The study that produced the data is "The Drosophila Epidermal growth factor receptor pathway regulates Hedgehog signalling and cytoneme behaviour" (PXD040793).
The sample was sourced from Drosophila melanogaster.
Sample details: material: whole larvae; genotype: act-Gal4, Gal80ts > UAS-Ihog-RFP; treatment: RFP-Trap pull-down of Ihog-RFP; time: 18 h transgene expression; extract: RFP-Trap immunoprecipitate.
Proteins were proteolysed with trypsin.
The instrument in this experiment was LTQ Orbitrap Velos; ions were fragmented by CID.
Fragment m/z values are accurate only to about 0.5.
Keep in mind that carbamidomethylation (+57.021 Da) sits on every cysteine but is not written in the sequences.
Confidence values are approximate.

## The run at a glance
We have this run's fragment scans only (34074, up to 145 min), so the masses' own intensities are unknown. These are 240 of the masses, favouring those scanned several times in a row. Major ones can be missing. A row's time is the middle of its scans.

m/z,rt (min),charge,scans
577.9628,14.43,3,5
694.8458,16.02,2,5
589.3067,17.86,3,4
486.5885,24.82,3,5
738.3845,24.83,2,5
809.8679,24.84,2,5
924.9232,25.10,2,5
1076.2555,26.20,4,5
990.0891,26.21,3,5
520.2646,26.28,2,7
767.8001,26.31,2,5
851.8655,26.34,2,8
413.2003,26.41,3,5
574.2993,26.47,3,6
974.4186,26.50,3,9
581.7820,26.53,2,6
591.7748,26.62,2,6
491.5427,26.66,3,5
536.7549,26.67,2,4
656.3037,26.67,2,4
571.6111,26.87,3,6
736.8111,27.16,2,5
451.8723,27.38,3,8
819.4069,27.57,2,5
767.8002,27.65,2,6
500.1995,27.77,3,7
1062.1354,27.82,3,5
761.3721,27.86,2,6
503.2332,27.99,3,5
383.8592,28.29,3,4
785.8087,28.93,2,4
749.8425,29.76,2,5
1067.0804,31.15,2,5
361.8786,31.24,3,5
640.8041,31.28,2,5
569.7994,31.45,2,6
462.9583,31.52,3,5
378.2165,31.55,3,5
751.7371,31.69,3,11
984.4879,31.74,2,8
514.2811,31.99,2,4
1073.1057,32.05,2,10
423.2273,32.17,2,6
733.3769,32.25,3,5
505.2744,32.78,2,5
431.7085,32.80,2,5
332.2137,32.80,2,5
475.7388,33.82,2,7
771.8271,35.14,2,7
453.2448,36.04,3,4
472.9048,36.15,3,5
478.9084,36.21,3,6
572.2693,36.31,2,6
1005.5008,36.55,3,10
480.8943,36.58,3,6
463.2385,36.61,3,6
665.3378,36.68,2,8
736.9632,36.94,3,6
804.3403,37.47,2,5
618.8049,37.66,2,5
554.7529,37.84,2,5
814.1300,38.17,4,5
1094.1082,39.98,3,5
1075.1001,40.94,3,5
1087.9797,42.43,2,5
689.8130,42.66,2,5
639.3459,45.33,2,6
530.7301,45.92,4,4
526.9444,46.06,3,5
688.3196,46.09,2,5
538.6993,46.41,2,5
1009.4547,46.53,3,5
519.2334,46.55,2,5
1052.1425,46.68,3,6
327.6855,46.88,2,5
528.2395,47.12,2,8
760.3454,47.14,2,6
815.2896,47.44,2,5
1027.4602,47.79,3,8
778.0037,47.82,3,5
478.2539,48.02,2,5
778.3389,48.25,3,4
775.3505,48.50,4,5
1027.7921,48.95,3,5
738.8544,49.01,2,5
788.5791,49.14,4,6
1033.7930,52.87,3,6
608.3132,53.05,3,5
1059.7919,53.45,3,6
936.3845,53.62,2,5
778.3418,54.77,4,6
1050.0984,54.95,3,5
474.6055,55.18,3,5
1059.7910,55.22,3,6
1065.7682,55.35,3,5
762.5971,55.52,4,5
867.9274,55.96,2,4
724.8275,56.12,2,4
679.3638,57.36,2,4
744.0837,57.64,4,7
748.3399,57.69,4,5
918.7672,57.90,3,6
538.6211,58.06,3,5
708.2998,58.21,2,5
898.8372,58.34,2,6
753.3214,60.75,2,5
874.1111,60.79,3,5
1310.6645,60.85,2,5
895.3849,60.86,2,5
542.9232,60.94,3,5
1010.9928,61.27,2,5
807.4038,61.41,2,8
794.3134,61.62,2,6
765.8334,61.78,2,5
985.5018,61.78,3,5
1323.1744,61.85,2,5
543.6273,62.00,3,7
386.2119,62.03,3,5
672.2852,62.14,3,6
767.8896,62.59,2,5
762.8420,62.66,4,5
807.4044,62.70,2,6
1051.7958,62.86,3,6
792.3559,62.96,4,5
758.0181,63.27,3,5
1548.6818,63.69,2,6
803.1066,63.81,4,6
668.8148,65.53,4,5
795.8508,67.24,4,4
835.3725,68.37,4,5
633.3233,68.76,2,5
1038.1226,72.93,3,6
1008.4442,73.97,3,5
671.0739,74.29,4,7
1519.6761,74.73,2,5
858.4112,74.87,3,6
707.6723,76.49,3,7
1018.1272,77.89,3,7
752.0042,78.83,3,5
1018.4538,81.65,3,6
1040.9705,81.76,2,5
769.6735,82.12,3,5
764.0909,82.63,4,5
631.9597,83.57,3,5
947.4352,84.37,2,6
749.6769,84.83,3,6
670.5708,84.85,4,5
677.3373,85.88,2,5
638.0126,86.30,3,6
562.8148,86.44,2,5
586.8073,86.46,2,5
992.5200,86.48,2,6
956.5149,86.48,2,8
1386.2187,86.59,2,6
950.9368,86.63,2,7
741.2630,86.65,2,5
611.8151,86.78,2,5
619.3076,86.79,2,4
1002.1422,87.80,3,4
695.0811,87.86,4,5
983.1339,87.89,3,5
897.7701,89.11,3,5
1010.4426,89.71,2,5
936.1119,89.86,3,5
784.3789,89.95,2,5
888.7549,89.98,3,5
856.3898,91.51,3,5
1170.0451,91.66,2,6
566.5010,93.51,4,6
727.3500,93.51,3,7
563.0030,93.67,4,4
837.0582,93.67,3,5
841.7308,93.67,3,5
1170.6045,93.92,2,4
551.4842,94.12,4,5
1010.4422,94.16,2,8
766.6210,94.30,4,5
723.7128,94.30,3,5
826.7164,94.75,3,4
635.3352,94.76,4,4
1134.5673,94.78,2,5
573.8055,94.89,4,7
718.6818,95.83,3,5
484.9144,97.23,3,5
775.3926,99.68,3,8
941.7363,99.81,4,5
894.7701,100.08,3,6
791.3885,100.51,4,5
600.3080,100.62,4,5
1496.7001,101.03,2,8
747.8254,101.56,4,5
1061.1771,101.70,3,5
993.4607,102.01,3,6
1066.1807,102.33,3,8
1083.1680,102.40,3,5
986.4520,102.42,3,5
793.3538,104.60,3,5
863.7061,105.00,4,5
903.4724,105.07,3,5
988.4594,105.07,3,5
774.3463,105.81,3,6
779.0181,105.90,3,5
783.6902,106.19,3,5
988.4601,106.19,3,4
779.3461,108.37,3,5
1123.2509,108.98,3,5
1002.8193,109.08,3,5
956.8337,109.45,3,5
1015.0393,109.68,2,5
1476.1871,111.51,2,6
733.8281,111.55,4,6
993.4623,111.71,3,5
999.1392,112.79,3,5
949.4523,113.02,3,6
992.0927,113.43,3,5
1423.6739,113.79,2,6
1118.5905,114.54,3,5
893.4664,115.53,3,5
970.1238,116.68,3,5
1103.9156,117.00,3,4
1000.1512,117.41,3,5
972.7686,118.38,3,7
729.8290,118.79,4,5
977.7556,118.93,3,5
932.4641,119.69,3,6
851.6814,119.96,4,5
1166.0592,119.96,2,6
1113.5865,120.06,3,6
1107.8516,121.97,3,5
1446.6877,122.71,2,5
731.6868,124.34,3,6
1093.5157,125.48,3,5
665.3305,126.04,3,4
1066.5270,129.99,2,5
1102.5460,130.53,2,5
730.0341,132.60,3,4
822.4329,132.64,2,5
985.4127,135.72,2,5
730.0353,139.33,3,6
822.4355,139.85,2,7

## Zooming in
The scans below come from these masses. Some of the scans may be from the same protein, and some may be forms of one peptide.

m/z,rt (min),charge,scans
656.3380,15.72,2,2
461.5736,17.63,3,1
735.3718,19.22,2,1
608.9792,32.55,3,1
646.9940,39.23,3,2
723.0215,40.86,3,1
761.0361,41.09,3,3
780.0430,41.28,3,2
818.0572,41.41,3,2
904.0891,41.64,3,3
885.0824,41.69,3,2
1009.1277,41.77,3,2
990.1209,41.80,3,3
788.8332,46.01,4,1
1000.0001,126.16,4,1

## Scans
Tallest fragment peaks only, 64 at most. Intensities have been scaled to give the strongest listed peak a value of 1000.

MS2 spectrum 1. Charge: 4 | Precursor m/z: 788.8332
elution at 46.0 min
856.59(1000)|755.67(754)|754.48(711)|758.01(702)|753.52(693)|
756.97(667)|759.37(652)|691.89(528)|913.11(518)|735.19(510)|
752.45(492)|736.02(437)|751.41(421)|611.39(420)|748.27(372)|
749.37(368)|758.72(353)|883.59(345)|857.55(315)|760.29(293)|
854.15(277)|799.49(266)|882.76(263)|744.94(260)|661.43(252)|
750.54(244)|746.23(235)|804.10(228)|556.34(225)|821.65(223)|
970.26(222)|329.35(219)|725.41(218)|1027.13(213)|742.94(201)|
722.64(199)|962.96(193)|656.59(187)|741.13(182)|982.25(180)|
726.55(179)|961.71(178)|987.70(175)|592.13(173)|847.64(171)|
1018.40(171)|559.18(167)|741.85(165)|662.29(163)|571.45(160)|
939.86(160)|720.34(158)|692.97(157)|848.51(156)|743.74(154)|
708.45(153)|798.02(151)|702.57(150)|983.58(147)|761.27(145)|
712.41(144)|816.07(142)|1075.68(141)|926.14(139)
Annotated peaks: no ion series assigned
Suggested sequence: no peptide assigned

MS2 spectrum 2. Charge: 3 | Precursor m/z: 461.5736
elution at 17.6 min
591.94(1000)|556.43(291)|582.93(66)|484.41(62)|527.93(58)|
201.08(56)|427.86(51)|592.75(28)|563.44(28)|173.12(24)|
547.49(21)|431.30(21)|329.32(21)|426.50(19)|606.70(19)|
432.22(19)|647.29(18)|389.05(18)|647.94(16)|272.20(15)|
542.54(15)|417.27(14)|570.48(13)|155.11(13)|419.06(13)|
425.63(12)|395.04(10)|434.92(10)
Annotated peaks: 427.86: y8++, 484.41: y9++, 556.43: y11++, 591.94: y12++, 201.08: b2, 547.49: y11-H2O++, 582.93: y12-H2O++, 173.12: a2
Suggested sequence: AEAGSIENPGKPGR
Match confidence: 90%
Alternatives: nothing close

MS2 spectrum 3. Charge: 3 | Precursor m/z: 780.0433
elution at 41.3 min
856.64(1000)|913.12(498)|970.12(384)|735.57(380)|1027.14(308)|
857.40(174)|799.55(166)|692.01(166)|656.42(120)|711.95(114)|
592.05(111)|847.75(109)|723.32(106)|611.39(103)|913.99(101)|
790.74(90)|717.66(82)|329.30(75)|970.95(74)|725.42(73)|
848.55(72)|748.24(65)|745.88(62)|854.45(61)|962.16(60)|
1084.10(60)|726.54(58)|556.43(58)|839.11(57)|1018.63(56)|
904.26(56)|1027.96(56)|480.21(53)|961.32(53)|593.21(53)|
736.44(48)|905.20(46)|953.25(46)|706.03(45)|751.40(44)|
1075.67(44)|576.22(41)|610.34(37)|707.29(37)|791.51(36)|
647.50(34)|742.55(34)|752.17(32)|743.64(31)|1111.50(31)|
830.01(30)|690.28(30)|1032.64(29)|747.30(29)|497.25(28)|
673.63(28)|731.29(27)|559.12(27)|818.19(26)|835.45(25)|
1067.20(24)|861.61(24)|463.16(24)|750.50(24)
Annotated peaks: 329.30: y3, 611.39: y6, 725.42: y7, 854.45: y8, 1111.50: y11, 556.43: y11++, 592.05: y12++, 656.42: y13++, 692.01: y14++, 735.57: y15++, 799.55: y16++, 856.64: y17++, 970.12: y19++, 1027.14: y20++, 1084.10: y21++, 723.32: b7-H2O or y21+++, 790.74: y16-H2O++ or y16-NH3++, 847.75: y17-H2O++ or y17-NH3++, 913.12: y18++ or b18++
Suggested sequence: GNNNNLNQSAEAGSIENPGKPGR
Match confidence: 99%
Alternatives: nothing close

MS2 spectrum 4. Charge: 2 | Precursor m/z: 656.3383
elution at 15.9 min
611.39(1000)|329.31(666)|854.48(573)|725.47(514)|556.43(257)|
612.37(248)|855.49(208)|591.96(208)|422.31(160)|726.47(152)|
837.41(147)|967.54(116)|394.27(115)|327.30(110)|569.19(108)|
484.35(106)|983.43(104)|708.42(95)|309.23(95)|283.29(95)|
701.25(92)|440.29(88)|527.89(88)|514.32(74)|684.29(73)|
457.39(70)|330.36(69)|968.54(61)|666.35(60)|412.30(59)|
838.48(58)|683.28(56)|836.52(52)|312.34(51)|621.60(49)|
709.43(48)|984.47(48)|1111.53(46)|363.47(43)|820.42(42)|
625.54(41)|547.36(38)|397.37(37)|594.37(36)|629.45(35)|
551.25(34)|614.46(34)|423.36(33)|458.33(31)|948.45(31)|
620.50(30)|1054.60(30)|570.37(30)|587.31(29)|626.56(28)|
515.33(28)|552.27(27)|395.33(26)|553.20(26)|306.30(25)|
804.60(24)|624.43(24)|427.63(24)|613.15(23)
Compared with scan 2, this peptide measures about 71.04 Da lighter. The peaks in common include scan 2's y9++, y11++ and y12++.
Annotated peaks: 329.31: y3, 457.39: y4, 514.32: y5, 611.39: y6, 306.30: y6++, 725.47: y7, 854.48: y8, 967.54: y9, 484.35: y9++, 1054.60: y10, 527.89: y10++, 1111.53: y11, 556.43: y11++, 591.96: y12++, 587.31: b6, 701.25: b7, 983.43: b10, 594.37: y6-NH3, 708.42: y7-NH3, 836.52: y8-H2O, 327.30: b4-H2O, 683.28: b7-H2O, 684.29: b7-NH3, 440.29: y4-NH3 or b5-H2O, 837.41: b9-H2O or y8-NH3, 515.33: y5 M+1, 612.37: y6 M+1, 709.43: y7-NH3 M+1, 726.47: y7 M+1, 968.54: y9 M+1, 984.47: b10 M+1
Suggested sequence: EAGSIENPGKPGR
Match confidence: 99%
Alternatives: nothing close

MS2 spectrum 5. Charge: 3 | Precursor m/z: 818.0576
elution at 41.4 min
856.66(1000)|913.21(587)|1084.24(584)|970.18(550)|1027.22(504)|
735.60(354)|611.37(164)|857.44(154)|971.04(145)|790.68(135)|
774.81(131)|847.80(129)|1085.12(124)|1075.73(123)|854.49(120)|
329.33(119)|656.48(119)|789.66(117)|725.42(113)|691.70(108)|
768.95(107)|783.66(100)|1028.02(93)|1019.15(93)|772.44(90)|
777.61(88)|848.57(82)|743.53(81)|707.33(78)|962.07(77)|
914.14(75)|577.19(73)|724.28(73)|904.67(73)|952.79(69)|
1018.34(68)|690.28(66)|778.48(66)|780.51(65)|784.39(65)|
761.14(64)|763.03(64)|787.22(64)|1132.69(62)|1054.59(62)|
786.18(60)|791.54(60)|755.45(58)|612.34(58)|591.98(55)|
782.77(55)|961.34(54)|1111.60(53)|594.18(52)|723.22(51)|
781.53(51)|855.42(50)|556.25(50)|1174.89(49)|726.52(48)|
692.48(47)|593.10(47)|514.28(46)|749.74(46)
Against scan 3, this peptide measures about 114.04 Da heavier. Recurring here: that scan's y8, y11, y12++, y13++, y15++, y17++, y20++ and y21++.
Annotated peaks: 329.33: y3, 611.37: y6, 725.42: y7, 854.49: y8, 1054.59: y10, 1111.60: y11, 591.98: y12++, 656.48: y13++, 735.60: y15++, 856.66: y17++, 913.21: y18++, 1027.22: y20++, 1084.24: y21++, 743.53: b15++, 724.28: b7-NH3, 970.18: y19++ or b19++, 612.34: y6 M+1, 726.52: y7 M+1
Suggested sequence: NGNNNNLNQSAEAGSIENPGKPGR
Match confidence: 99%
Alternatives: nothing close

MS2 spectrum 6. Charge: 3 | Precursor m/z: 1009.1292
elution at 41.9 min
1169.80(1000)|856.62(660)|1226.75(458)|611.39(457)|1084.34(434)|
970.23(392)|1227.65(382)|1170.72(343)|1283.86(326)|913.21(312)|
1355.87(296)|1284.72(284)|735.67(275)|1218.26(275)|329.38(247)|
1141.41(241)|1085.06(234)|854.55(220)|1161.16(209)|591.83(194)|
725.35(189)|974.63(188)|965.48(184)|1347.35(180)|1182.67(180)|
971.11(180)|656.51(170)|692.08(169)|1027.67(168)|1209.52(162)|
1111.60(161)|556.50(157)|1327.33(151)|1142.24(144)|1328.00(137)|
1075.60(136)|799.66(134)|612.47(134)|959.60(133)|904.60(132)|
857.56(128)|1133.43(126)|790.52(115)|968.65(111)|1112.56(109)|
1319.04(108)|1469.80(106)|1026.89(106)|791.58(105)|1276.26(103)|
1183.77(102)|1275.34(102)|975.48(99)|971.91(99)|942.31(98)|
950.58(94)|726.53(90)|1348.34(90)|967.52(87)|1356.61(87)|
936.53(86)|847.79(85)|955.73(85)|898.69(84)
Compared with scan 5, this peptide measures about 573.21 Da heavier. The peaks in common include scan 5's y8, y11, y12++, y13++, y15++, y17++, y18++ and y21++.
Annotated peaks: 329.38: y3, 611.39: y6, 725.35: y7, 854.55: y8, 967.52: y9, 1111.60: y11, 556.50: y11++, 1182.67: y12, 591.83: y12++, 656.51: y13++, 692.08: y14++, 1469.80: y15, 735.67: y15++, 799.66: y16++, 856.62: y17++, 913.21: y18++, 970.23: y19++, 1084.34: y21++, 1141.41: y22++, 1169.80: y23++, 1226.75: y24++, 1283.86: y25++, 1327.33: y26++, 1355.87: y27++, 942.31: y28+++, 950.58: y9-NH3, 1276.26: b27-H2O++, 612.47: y6 M+1, 726.53: y7 M+1, 1112.56: y11 M+1, 1183.77: y12 M+1
Suggested sequence: GGSNGSNNGNNNNLNQSAEAGSIENPGKPGR
Match confidence: 99%
Alternatives: nothing close

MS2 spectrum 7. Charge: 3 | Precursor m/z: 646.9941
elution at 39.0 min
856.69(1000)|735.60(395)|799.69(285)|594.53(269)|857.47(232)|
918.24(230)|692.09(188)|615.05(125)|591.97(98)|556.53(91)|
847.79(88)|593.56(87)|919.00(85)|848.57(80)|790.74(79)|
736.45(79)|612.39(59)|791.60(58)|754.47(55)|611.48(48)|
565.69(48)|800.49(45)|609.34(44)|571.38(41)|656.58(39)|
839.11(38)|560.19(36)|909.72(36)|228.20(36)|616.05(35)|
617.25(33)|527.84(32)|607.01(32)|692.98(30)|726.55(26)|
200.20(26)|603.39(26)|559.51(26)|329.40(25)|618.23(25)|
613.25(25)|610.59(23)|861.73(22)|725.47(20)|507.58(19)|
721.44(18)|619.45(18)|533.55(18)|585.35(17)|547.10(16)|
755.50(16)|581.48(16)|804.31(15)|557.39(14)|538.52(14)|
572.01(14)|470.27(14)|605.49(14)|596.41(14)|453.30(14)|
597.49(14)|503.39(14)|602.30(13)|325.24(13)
Compared with scan 3, the neutral mass is about 399.15 Da lighter. Shared peaks include that scan's y6, y11++, y12++, y14++, y15++, y16++ and y17++.
Annotated peaks: 611.48: y6, 556.53: y11++, 591.97: y12++, 692.09: y14++, 735.60: y15++, 799.69: y16++, 856.69: y17++, 228.20: b2, 200.20: a2, 847.79: y17-H2O++ or y17-NH3++
Suggested sequence: NLNQSAEAGSIENPGKPGR
Match confidence: 99%
Alternatives: nothing close

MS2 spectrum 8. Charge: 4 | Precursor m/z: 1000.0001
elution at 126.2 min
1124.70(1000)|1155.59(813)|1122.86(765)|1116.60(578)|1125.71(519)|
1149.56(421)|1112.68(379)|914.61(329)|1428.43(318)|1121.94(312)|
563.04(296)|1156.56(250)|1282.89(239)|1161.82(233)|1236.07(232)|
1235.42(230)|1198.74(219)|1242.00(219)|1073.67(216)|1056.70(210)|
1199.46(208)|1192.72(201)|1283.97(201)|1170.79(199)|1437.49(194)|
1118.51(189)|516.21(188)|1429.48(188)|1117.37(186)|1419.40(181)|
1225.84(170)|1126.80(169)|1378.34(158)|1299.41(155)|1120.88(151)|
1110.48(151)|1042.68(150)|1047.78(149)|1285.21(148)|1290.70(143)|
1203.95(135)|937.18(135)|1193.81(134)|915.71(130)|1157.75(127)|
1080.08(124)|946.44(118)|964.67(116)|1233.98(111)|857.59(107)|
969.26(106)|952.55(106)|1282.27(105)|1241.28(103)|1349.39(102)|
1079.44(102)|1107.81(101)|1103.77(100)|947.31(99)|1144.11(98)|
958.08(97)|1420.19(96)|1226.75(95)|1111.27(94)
Annotated peaks: 857.59: y8, 914.61: y9, 1124.70: y11, 563.04: y11++, 1225.84: y12, 1282.89: y13, 1233.98: y23++, 1079.44: y30+++, 1155.59: y32+++, 1241.28: y34+++, 1437.49: b25++, 516.21: b4-H2O, 946.44: b8-NH3, 1428.43: b25-H2O++, 915.71: y9 M+1, 1125.71: y11 M+1, 1226.75: y12 M+1, 1283.97: y13 M+1
Suggested sequence: EM[+15.9949]QEVESNLQEVVFDHLHATAYQGTPLGQTILGPTK
Match confidence: 85%
Alternatives: other (15%)

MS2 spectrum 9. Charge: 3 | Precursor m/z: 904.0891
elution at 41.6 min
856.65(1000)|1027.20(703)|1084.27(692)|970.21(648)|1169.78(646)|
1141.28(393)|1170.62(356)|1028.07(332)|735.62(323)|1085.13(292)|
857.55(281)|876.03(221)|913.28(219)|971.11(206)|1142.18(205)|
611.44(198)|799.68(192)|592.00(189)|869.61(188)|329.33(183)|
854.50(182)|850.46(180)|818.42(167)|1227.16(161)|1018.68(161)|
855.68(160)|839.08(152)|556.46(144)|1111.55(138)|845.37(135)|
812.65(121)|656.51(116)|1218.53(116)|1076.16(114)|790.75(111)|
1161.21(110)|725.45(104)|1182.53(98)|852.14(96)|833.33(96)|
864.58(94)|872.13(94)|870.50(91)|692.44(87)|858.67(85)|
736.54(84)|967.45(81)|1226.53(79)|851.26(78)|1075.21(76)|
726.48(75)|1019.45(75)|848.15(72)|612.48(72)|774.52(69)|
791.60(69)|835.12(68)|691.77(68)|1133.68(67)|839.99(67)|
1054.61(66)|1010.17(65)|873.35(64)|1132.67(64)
Compared with scan 5, the neutral mass is about 258.09 Da heavier. The peaks in common include that scan's y11, y12++, y13++, y15++, y17++, y18++, y20++ and y21++.
Annotated peaks: 329.33: y3, 611.44: y6, 725.45: y7, 854.50: y8, 967.45: y9, 1054.61: y10, 1111.55: y11, 556.46: y11++, 1182.53: y12, 592.00: y12++, 656.51: y13++, 735.62: y15++, 799.68: y16++, 856.65: y17++, 913.28: y18++, 970.21: y19++, 1027.20: y20++, 1084.27: y21++, 1141.28: y22++, 1169.78: y23++, 1226.53: y24++, 818.42: y24+++, 1075.21: y21-H2O++, 612.48: y6 M+1
Suggested sequence: GSNNGNNNNLNQSAEAGSIENPGKPGR
Match confidence: 99%
Alternatives: nothing close

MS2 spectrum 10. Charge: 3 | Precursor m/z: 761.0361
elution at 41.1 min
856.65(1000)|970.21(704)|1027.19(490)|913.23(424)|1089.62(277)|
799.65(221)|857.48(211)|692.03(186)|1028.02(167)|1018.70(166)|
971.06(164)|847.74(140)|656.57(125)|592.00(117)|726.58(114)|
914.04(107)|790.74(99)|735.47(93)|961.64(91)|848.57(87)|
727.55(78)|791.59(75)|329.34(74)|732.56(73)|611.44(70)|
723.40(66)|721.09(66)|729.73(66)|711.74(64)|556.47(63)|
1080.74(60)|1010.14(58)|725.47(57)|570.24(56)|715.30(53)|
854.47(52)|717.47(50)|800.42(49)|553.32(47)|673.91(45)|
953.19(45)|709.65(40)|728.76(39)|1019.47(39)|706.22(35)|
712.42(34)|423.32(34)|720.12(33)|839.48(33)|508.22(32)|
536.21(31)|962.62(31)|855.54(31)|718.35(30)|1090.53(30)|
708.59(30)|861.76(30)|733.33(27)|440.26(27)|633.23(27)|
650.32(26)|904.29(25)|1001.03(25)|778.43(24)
Compared with scan 3, the neutral mass is about 57.02 Da lighter. Recurring here: scan 3's y12++, y13++, y14++, y15++, y16++, y17++, y19++ and y20++.
Annotated peaks: 329.34: y3, 611.44: y6, 725.47: y7, 854.47: y8, 556.47: y11++, 592.00: y12++, 656.57: y13++, 692.03: y14++, 735.47: y15++, 799.65: y16++, 856.65: y17++, 970.21: y19++, 1027.19: y20++, 570.24: b5, 726.58: y15-H2O++, 790.74: y16-H2O++, 847.74: y17-H2O++, 553.32: b5-NH3, 913.23: y18++ or b18++, 855.54: y8 M+1
Suggested sequence: NNNNLNQSAEAGSIENPGKPGR
Match confidence: 99%
Alternatives: nothing close

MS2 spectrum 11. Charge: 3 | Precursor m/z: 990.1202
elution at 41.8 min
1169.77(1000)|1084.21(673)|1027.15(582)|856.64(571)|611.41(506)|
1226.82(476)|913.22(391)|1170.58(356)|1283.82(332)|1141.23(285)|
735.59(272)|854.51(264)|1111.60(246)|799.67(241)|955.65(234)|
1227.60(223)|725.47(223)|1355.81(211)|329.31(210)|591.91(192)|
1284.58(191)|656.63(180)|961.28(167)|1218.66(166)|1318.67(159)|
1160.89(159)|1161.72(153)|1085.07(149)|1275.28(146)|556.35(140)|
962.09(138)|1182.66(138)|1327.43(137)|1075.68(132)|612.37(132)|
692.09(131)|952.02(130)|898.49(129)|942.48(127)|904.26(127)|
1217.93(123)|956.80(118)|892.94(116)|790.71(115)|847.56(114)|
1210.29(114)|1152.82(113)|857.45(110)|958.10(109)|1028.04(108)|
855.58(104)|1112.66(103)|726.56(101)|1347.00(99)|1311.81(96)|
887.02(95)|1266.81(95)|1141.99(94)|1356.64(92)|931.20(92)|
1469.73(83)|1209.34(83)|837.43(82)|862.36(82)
Relative to scan 6, the neutral mass is about 57.03 Da lighter. The peaks in common include that scan's y21++, y22++, y23++, y24++, y25++, y26++, y27++ and y28+++.
Annotated peaks: 329.31: y3, 611.41: y6, 725.47: y7, 854.51: y8, 1111.60: y11, 556.35: y11++, 1182.66: y12, 591.91: y12++, 656.63: y13++, 692.09: y14++, 1469.73: y15, 735.59: y15++, 799.67: y16++, 856.64: y17++, 913.22: y18++, 1027.15: y20++, 1084.21: y21++, 1141.23: y22++, 1169.77: y23++, 1226.82: y24++, 1283.82: y25++, 1327.43: y26++, 1355.81: y27++, 942.48: y28+++, 958.10: b20++, 837.43: y8-NH3, 1311.81: y13 or b27-H2O++, 612.37: y6 M+1, 726.56: y7 M+1, 855.58: y8 M+1, 1112.66: y11 M+1
Suggested sequence: GSNGSNNGNNNNLNQSAEAGSIENPGKPGR
Match confidence: 99%
Alternatives: nothing close

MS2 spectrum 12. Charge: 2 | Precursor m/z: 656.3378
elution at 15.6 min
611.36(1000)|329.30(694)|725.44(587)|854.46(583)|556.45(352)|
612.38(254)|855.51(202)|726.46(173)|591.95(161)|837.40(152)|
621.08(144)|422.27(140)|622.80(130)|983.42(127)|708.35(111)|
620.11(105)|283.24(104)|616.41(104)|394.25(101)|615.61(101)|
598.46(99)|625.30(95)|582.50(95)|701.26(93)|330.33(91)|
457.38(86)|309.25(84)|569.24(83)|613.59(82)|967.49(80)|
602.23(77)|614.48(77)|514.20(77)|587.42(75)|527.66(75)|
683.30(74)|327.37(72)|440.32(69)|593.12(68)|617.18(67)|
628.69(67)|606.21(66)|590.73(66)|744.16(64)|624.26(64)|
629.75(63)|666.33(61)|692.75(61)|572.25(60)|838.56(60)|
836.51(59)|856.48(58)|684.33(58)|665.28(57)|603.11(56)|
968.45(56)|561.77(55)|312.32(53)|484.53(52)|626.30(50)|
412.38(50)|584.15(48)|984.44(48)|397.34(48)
The same precursor as scan 4 and at about the same time. Recurring here: that scan's y4, y5, y6, y7, y8, y9, y11++ and y12++.
Annotated peaks: 329.30: y3, 457.38: y4, 514.20: y5, 611.36: y6, 725.44: y7, 854.46: y8, 967.49: y9, 556.45: y11++, 591.95: y12++, 587.42: b6, 701.26: b7, 983.42: b10, 708.35: y7-NH3, 836.51: y8-H2O, 569.24: b6-H2O, 683.30: b7-H2O, 837.40: b9-H2O or y8-NH3, 612.38: y6 M+1, 726.46: y7 M+1, 968.45: y9 M+1, 984.44: b10 M+1
Suggested sequence: EAGSIENPGKPGR
Match confidence: 99%
Alternatives: nothing close

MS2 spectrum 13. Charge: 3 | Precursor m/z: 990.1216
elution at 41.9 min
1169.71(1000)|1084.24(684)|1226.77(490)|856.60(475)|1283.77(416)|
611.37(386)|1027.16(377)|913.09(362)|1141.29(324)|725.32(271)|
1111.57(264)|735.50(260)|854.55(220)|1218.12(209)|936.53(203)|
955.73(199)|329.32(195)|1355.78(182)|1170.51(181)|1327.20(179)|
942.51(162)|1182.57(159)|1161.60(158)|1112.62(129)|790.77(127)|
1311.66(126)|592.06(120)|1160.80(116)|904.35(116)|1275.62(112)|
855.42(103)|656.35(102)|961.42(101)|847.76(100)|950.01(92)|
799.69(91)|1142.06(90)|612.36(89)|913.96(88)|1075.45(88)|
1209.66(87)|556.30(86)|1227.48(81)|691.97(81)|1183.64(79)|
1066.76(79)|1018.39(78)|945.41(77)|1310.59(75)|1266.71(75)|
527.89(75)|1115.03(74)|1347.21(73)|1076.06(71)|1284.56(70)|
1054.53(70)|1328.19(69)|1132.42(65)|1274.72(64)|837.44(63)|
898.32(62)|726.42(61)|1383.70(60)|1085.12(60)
The same precursor as scan 11 and at about the same time. Shared peaks include that scan's y20++, y21++, y22++, y23++, y24++, y25++, y26++ and y27++.
Annotated peaks: 329.32: y3, 611.37: y6, 725.32: y7, 854.55: y8, 1054.53: y10, 1111.57: y11, 556.30: y11++, 1182.57: y12, 592.06: y12++, 1311.66: y13, 656.35: y13++, 691.97: y14++, 735.50: y15++, 799.69: y16++, 856.60: y17++, 913.09: y18++, 1027.16: y20++, 1084.24: y21++, 1141.29: y22++, 1169.71: y23++, 1226.77: y24++, 1283.77: y25++, 1327.20: y26++, 1355.78: y27++, 837.44: y8-NH3, 1160.80: y23-H2O++, 1274.72: y25-H2O++, 612.36: y6 M+1, 726.42: y7 M+1, 855.42: y8 M+1, 1112.62: y11 M+1, 1183.64: y12 M+1
Suggested sequence: GSNGSNNGNNNNLNQSAEAGSIENPGKPGR
Match confidence: 99%
Alternatives: nothing close

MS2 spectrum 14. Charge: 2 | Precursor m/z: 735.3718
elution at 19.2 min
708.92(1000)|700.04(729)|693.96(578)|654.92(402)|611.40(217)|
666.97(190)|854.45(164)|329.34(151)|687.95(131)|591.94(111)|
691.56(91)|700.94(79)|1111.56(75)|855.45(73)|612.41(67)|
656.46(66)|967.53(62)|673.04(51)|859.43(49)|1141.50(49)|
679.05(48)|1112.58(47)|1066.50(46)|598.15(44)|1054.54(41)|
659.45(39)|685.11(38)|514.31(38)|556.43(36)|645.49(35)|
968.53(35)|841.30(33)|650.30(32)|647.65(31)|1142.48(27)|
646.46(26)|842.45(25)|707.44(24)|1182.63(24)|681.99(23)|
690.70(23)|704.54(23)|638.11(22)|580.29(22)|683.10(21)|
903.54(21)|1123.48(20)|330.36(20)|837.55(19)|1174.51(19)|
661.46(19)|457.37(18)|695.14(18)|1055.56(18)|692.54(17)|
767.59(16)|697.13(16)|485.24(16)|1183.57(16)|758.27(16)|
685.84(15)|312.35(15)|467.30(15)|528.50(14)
Against scan 4, this peptide measures about 158.07 Da heavier. The peaks in common include that scan's y5, y6, y8, y9, y10, y11, y11++ and y12++. Shifted by that mass: scan 4's b7 to 859.43 (b9 here), b10 to 1141.50 (b12 here).
Annotated peaks: 329.34: y3, 514.31: y5, 611.40: y6, 854.45: y8, 967.53: y9, 1054.54: y10, 1111.56: y11, 556.43: y11++, 1182.63: y12, 591.94: y12++, 656.46: y13++, 859.43: b9, 1141.50: b12, 707.44: y7-H2O, 485.24: b6-H2O, 841.30: b9-H2O, 612.41: y6 M+1, 855.45: y8 M+1, 968.53: y9 M+1, 1055.56: y10 M+1, 1112.58: y11 M+1, 1142.48: b12 M+1, 1183.57: y12 M+1
Suggested sequence: SAEAGSIENPGKPGR
Match confidence: 99%
Alternatives: nothing close

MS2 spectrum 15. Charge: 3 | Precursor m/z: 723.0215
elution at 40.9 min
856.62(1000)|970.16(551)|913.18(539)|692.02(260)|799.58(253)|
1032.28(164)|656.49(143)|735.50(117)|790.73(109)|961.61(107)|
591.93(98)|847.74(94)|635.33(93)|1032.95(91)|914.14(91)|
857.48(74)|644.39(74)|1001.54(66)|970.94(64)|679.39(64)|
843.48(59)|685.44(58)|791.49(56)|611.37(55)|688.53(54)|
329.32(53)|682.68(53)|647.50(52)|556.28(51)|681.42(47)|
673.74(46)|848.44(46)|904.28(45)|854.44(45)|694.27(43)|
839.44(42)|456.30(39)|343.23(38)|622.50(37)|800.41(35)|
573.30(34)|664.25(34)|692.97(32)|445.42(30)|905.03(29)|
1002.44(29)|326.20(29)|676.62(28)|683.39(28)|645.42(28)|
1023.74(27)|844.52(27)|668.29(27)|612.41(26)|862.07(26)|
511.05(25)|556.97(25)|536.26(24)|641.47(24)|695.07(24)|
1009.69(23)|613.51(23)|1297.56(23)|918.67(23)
Against scan 10, this peptide measures about 114.04 Da lighter. The peaks in common include that scan's y8, y11++, y13++, y14++, y15++, y16++, y17++ and y19++. Moved by the same mass: that scan's b5 to 456.30 (b4 here).
Annotated peaks: 329.32: y3, 611.37: y6, 854.44: y8, 556.28: y11++, 656.49: y13++, 692.02: y14++, 735.50: y15++, 799.58: y16++, 856.62: y17++, 913.18: y18++, 970.16: y19++, 343.23: b3, 456.30: b4, 326.20: b3-NH3, 839.44: b8-NH3, 591.93: y12++ or b12-H2O++, 790.73: y16-H2O++ or y16-NH3++, 612.41: y6 M+1
Suggested sequence: NNNLNQSAEAGSIENPGKPGR
Match confidence: 99%
Alternatives: nothing close

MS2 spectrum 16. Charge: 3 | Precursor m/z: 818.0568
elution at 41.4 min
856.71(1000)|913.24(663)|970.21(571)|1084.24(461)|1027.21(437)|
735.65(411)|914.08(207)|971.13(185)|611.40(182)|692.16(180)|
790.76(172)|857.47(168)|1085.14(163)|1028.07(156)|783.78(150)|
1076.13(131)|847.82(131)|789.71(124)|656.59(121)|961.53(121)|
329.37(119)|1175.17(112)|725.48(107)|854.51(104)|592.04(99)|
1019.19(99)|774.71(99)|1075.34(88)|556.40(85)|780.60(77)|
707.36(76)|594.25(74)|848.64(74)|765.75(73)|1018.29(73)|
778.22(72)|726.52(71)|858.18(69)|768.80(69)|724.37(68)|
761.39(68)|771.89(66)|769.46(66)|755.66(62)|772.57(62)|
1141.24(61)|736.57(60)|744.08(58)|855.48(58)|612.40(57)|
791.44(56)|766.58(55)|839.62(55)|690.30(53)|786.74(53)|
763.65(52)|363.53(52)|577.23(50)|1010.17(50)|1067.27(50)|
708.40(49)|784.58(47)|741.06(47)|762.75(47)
Same precursor as scan 5 and at about the same time. Shared peaks include scan 5's y8, y12++, y13++, y15++, y17++, y18++, y20++ and y21++.
Annotated peaks: 329.37: y3, 611.40: y6, 725.48: y7, 854.51: y8, 556.40: y11++, 592.04: y12++, 656.59: y13++, 692.16: y14++, 735.65: y15++, 856.71: y17++, 913.24: y18++, 1027.21: y20++, 1084.24: y21++, 1141.24: y22++, 724.37: b7-NH3, 970.21: y19++ or b19++, 612.40: y6 M+1
Suggested sequence: NGNNNNLNQSAEAGSIENPGKPGR
Match confidence: 99%
Alternatives: nothing close

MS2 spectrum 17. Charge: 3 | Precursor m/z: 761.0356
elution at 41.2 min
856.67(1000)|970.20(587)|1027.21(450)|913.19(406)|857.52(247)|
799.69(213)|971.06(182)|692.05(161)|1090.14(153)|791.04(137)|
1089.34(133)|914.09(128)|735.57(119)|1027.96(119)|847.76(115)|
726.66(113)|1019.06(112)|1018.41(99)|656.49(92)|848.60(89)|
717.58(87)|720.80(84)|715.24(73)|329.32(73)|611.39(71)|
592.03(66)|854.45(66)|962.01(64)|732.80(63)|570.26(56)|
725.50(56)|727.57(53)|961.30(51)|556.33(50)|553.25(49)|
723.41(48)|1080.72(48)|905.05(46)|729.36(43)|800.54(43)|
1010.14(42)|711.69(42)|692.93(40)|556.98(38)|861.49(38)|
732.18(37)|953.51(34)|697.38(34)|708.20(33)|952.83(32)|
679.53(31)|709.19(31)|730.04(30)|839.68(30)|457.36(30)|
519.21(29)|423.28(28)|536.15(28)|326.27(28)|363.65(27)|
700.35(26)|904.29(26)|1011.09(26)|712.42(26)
The same precursor as scan 10 and at about the same time. Shared peaks include scan 10's y12++, y13++, y14++, y15++, y16++, y17++, y19++ and y20++.
Annotated peaks: 329.32: y3, 611.39: y6, 725.50: y7, 854.45: y8, 556.33: y11++, 592.03: y12++, 656.49: y13++, 692.05: y14++, 735.57: y15++, 799.69: y16++, 856.67: y17++, 970.20: y19++, 1027.21: y20++, 570.26: b5, 726.66: y15-H2O++, 553.25: b5-NH3, 913.19: y18++ or b18++
Suggested sequence: NNNNLNQSAEAGSIENPGKPGR
Match confidence: 99%
Alternatives: nothing close

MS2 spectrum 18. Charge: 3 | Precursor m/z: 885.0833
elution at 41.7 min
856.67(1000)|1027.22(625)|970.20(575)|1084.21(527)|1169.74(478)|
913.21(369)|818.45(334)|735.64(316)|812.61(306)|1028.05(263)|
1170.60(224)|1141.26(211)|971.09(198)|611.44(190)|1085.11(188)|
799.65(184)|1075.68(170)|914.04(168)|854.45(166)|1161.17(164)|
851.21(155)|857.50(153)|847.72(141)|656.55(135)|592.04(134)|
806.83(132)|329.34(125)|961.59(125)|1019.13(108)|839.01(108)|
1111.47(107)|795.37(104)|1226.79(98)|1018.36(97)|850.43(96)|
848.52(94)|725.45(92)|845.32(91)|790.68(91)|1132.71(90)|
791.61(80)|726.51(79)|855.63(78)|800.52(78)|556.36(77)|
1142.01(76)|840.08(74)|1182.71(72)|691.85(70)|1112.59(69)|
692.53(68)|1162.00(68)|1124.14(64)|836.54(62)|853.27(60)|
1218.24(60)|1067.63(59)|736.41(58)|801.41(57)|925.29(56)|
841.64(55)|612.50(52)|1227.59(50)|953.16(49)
Against scan 9, the neutral mass is about 57.02 Da lighter. Recurring here: scan 9's y18++, y19++, y20++, y21++, y22++, y23++, y24++ and y24+++.
Annotated peaks: 329.34: y3, 611.44: y6, 725.45: y7, 854.45: y8, 1111.47: y11, 556.36: y11++, 1182.71: y12, 592.04: y12++, 656.55: y13++, 691.85: y14++, 735.64: y15++, 799.65: y16++, 856.67: y17++, 913.21: y18++, 970.20: y19++, 1027.22: y20++, 1084.21: y21++, 1141.26: y22++, 1169.74: y23++, 1226.79: y24++, 818.45: y24+++, 836.54: y8-H2O, 925.29: b9-NH3, 612.50: y6 M+1, 855.63: y8 M+1, 1112.59: y11 M+1
Suggested sequence: SNNGNNNNLNQSAEAGSIENPGKPGR
Match confidence: 99%
Alternatives: nothing close

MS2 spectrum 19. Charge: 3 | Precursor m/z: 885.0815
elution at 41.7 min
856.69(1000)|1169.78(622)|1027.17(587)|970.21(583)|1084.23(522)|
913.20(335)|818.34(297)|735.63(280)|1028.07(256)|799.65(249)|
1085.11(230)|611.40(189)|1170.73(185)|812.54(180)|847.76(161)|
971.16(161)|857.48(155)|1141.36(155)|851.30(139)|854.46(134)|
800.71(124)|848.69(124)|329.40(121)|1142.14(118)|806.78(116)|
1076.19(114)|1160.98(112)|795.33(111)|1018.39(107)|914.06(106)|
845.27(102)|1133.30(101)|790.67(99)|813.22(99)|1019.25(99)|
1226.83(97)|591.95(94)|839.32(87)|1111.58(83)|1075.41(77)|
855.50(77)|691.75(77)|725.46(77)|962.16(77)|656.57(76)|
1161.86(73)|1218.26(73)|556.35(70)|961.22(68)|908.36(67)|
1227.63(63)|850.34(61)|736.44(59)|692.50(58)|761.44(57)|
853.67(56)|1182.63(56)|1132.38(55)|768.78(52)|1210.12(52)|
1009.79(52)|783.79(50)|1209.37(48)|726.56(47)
The same precursor as scan 18 and at about the same time. Recurring here: that scan's y18++, y19++, y20++, y21++, y22++, y23++, y24++ and y24+++.
Annotated peaks: 329.40: y3, 611.40: y6, 725.46: y7, 854.46: y8, 1111.58: y11, 556.35: y11++, 1182.63: y12, 591.95: y12++, 656.57: y13++, 691.75: y14++, 735.63: y15++, 799.65: y16++, 856.69: y17++, 913.20: y18++, 970.21: y19++, 1027.17: y20++, 1084.23: y21++, 1141.36: y22++, 1169.78: y23++, 1226.83: y24++, 818.34: y24+++, 726.56: y7 M+1, 855.50: y8 M+1
Suggested sequence: SNNGNNNNLNQSAEAGSIENPGKPGR
Match confidence: 99%
Alternatives: nothing close

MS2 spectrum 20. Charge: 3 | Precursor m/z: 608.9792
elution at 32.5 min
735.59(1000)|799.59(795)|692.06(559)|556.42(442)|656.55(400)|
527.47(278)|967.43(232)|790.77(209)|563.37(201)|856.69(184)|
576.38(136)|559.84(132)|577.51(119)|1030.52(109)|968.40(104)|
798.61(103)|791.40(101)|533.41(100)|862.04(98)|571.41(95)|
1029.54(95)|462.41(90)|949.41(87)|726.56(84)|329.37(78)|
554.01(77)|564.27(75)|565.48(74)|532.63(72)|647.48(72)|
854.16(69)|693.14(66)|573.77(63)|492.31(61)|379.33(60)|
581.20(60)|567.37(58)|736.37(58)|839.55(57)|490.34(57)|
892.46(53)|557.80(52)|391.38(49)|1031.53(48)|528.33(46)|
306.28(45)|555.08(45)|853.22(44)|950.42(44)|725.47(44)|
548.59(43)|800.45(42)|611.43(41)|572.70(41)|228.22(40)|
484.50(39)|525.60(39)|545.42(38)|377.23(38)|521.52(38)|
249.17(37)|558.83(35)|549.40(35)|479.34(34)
Compared with scan 7, the neutral mass is about 114.04 Da lighter. Shared peaks include scan 7's y6, y11++, y14++, y15++, y16++ and y17++.
Annotated peaks: 329.37: y3, 611.43: y6, 725.47: y7, 967.43: y9, 556.42: y11++, 692.06: y14++, 735.59: y15++, 799.59: y16++, 533.41: y16+++, 856.69: y17++, 571.41: y17+++, 228.22: b2, 726.56: y15-H2O++, 656.55: y13++ or b13++, 968.40: y9 M+1
Suggested sequence: LNQSAEAGSIENPGKPGR
Match confidence: 99%
Alternatives: nothing close

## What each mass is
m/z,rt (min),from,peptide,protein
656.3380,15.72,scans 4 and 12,EAGSIENPGKPGR,ihog
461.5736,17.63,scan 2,AEAGSIENPGKPGR,ihog
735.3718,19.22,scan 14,SAEAGSIENPGKPGR,ihog
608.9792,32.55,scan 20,LNQSAEAGSIENPGKPGR,ihog
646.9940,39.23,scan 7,NLNQSAEAGSIENPGKPGR,ihog
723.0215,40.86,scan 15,NNNLNQSAEAGSIENPGKPGR,ihog
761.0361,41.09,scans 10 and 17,NNNNLNQSAEAGSIENPGKPGR,ihog
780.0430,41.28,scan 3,GNNNNLNQSAEAGSIENPGKPGR,ihog
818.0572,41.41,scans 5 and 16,NGNNNNLNQSAEAGSIENPGKPGR,ihog
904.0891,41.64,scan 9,GSNNGNNNNLNQSAEAGSIENPGKPGR,ihog
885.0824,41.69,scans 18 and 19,SNNGNNNNLNQSAEAGSIENPGKPGR,ihog
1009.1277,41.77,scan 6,GGSNGSNNGNNNNLNQSAEAGSIENPGKPGR,ihog
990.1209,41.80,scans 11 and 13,GSNGSNNGNNNNLNQSAEAGSIENPGKPGR,ihog
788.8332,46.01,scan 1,not assigned,-
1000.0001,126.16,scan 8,EM[+15.9949]QEVESNLQEVVFDHLHATAYQGTPLGQTILGPTK,UQCR-C1

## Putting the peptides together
- Scans 2, 3, 4, 5, 6, 7, 9, 10, 11, 12, 13, 14, 15, 16, 17, 18, 19 and 20: 13 peptides of Interference hedgehog (ihog, Q9VM64). These scans cover residues 831-861 of its 886 residues.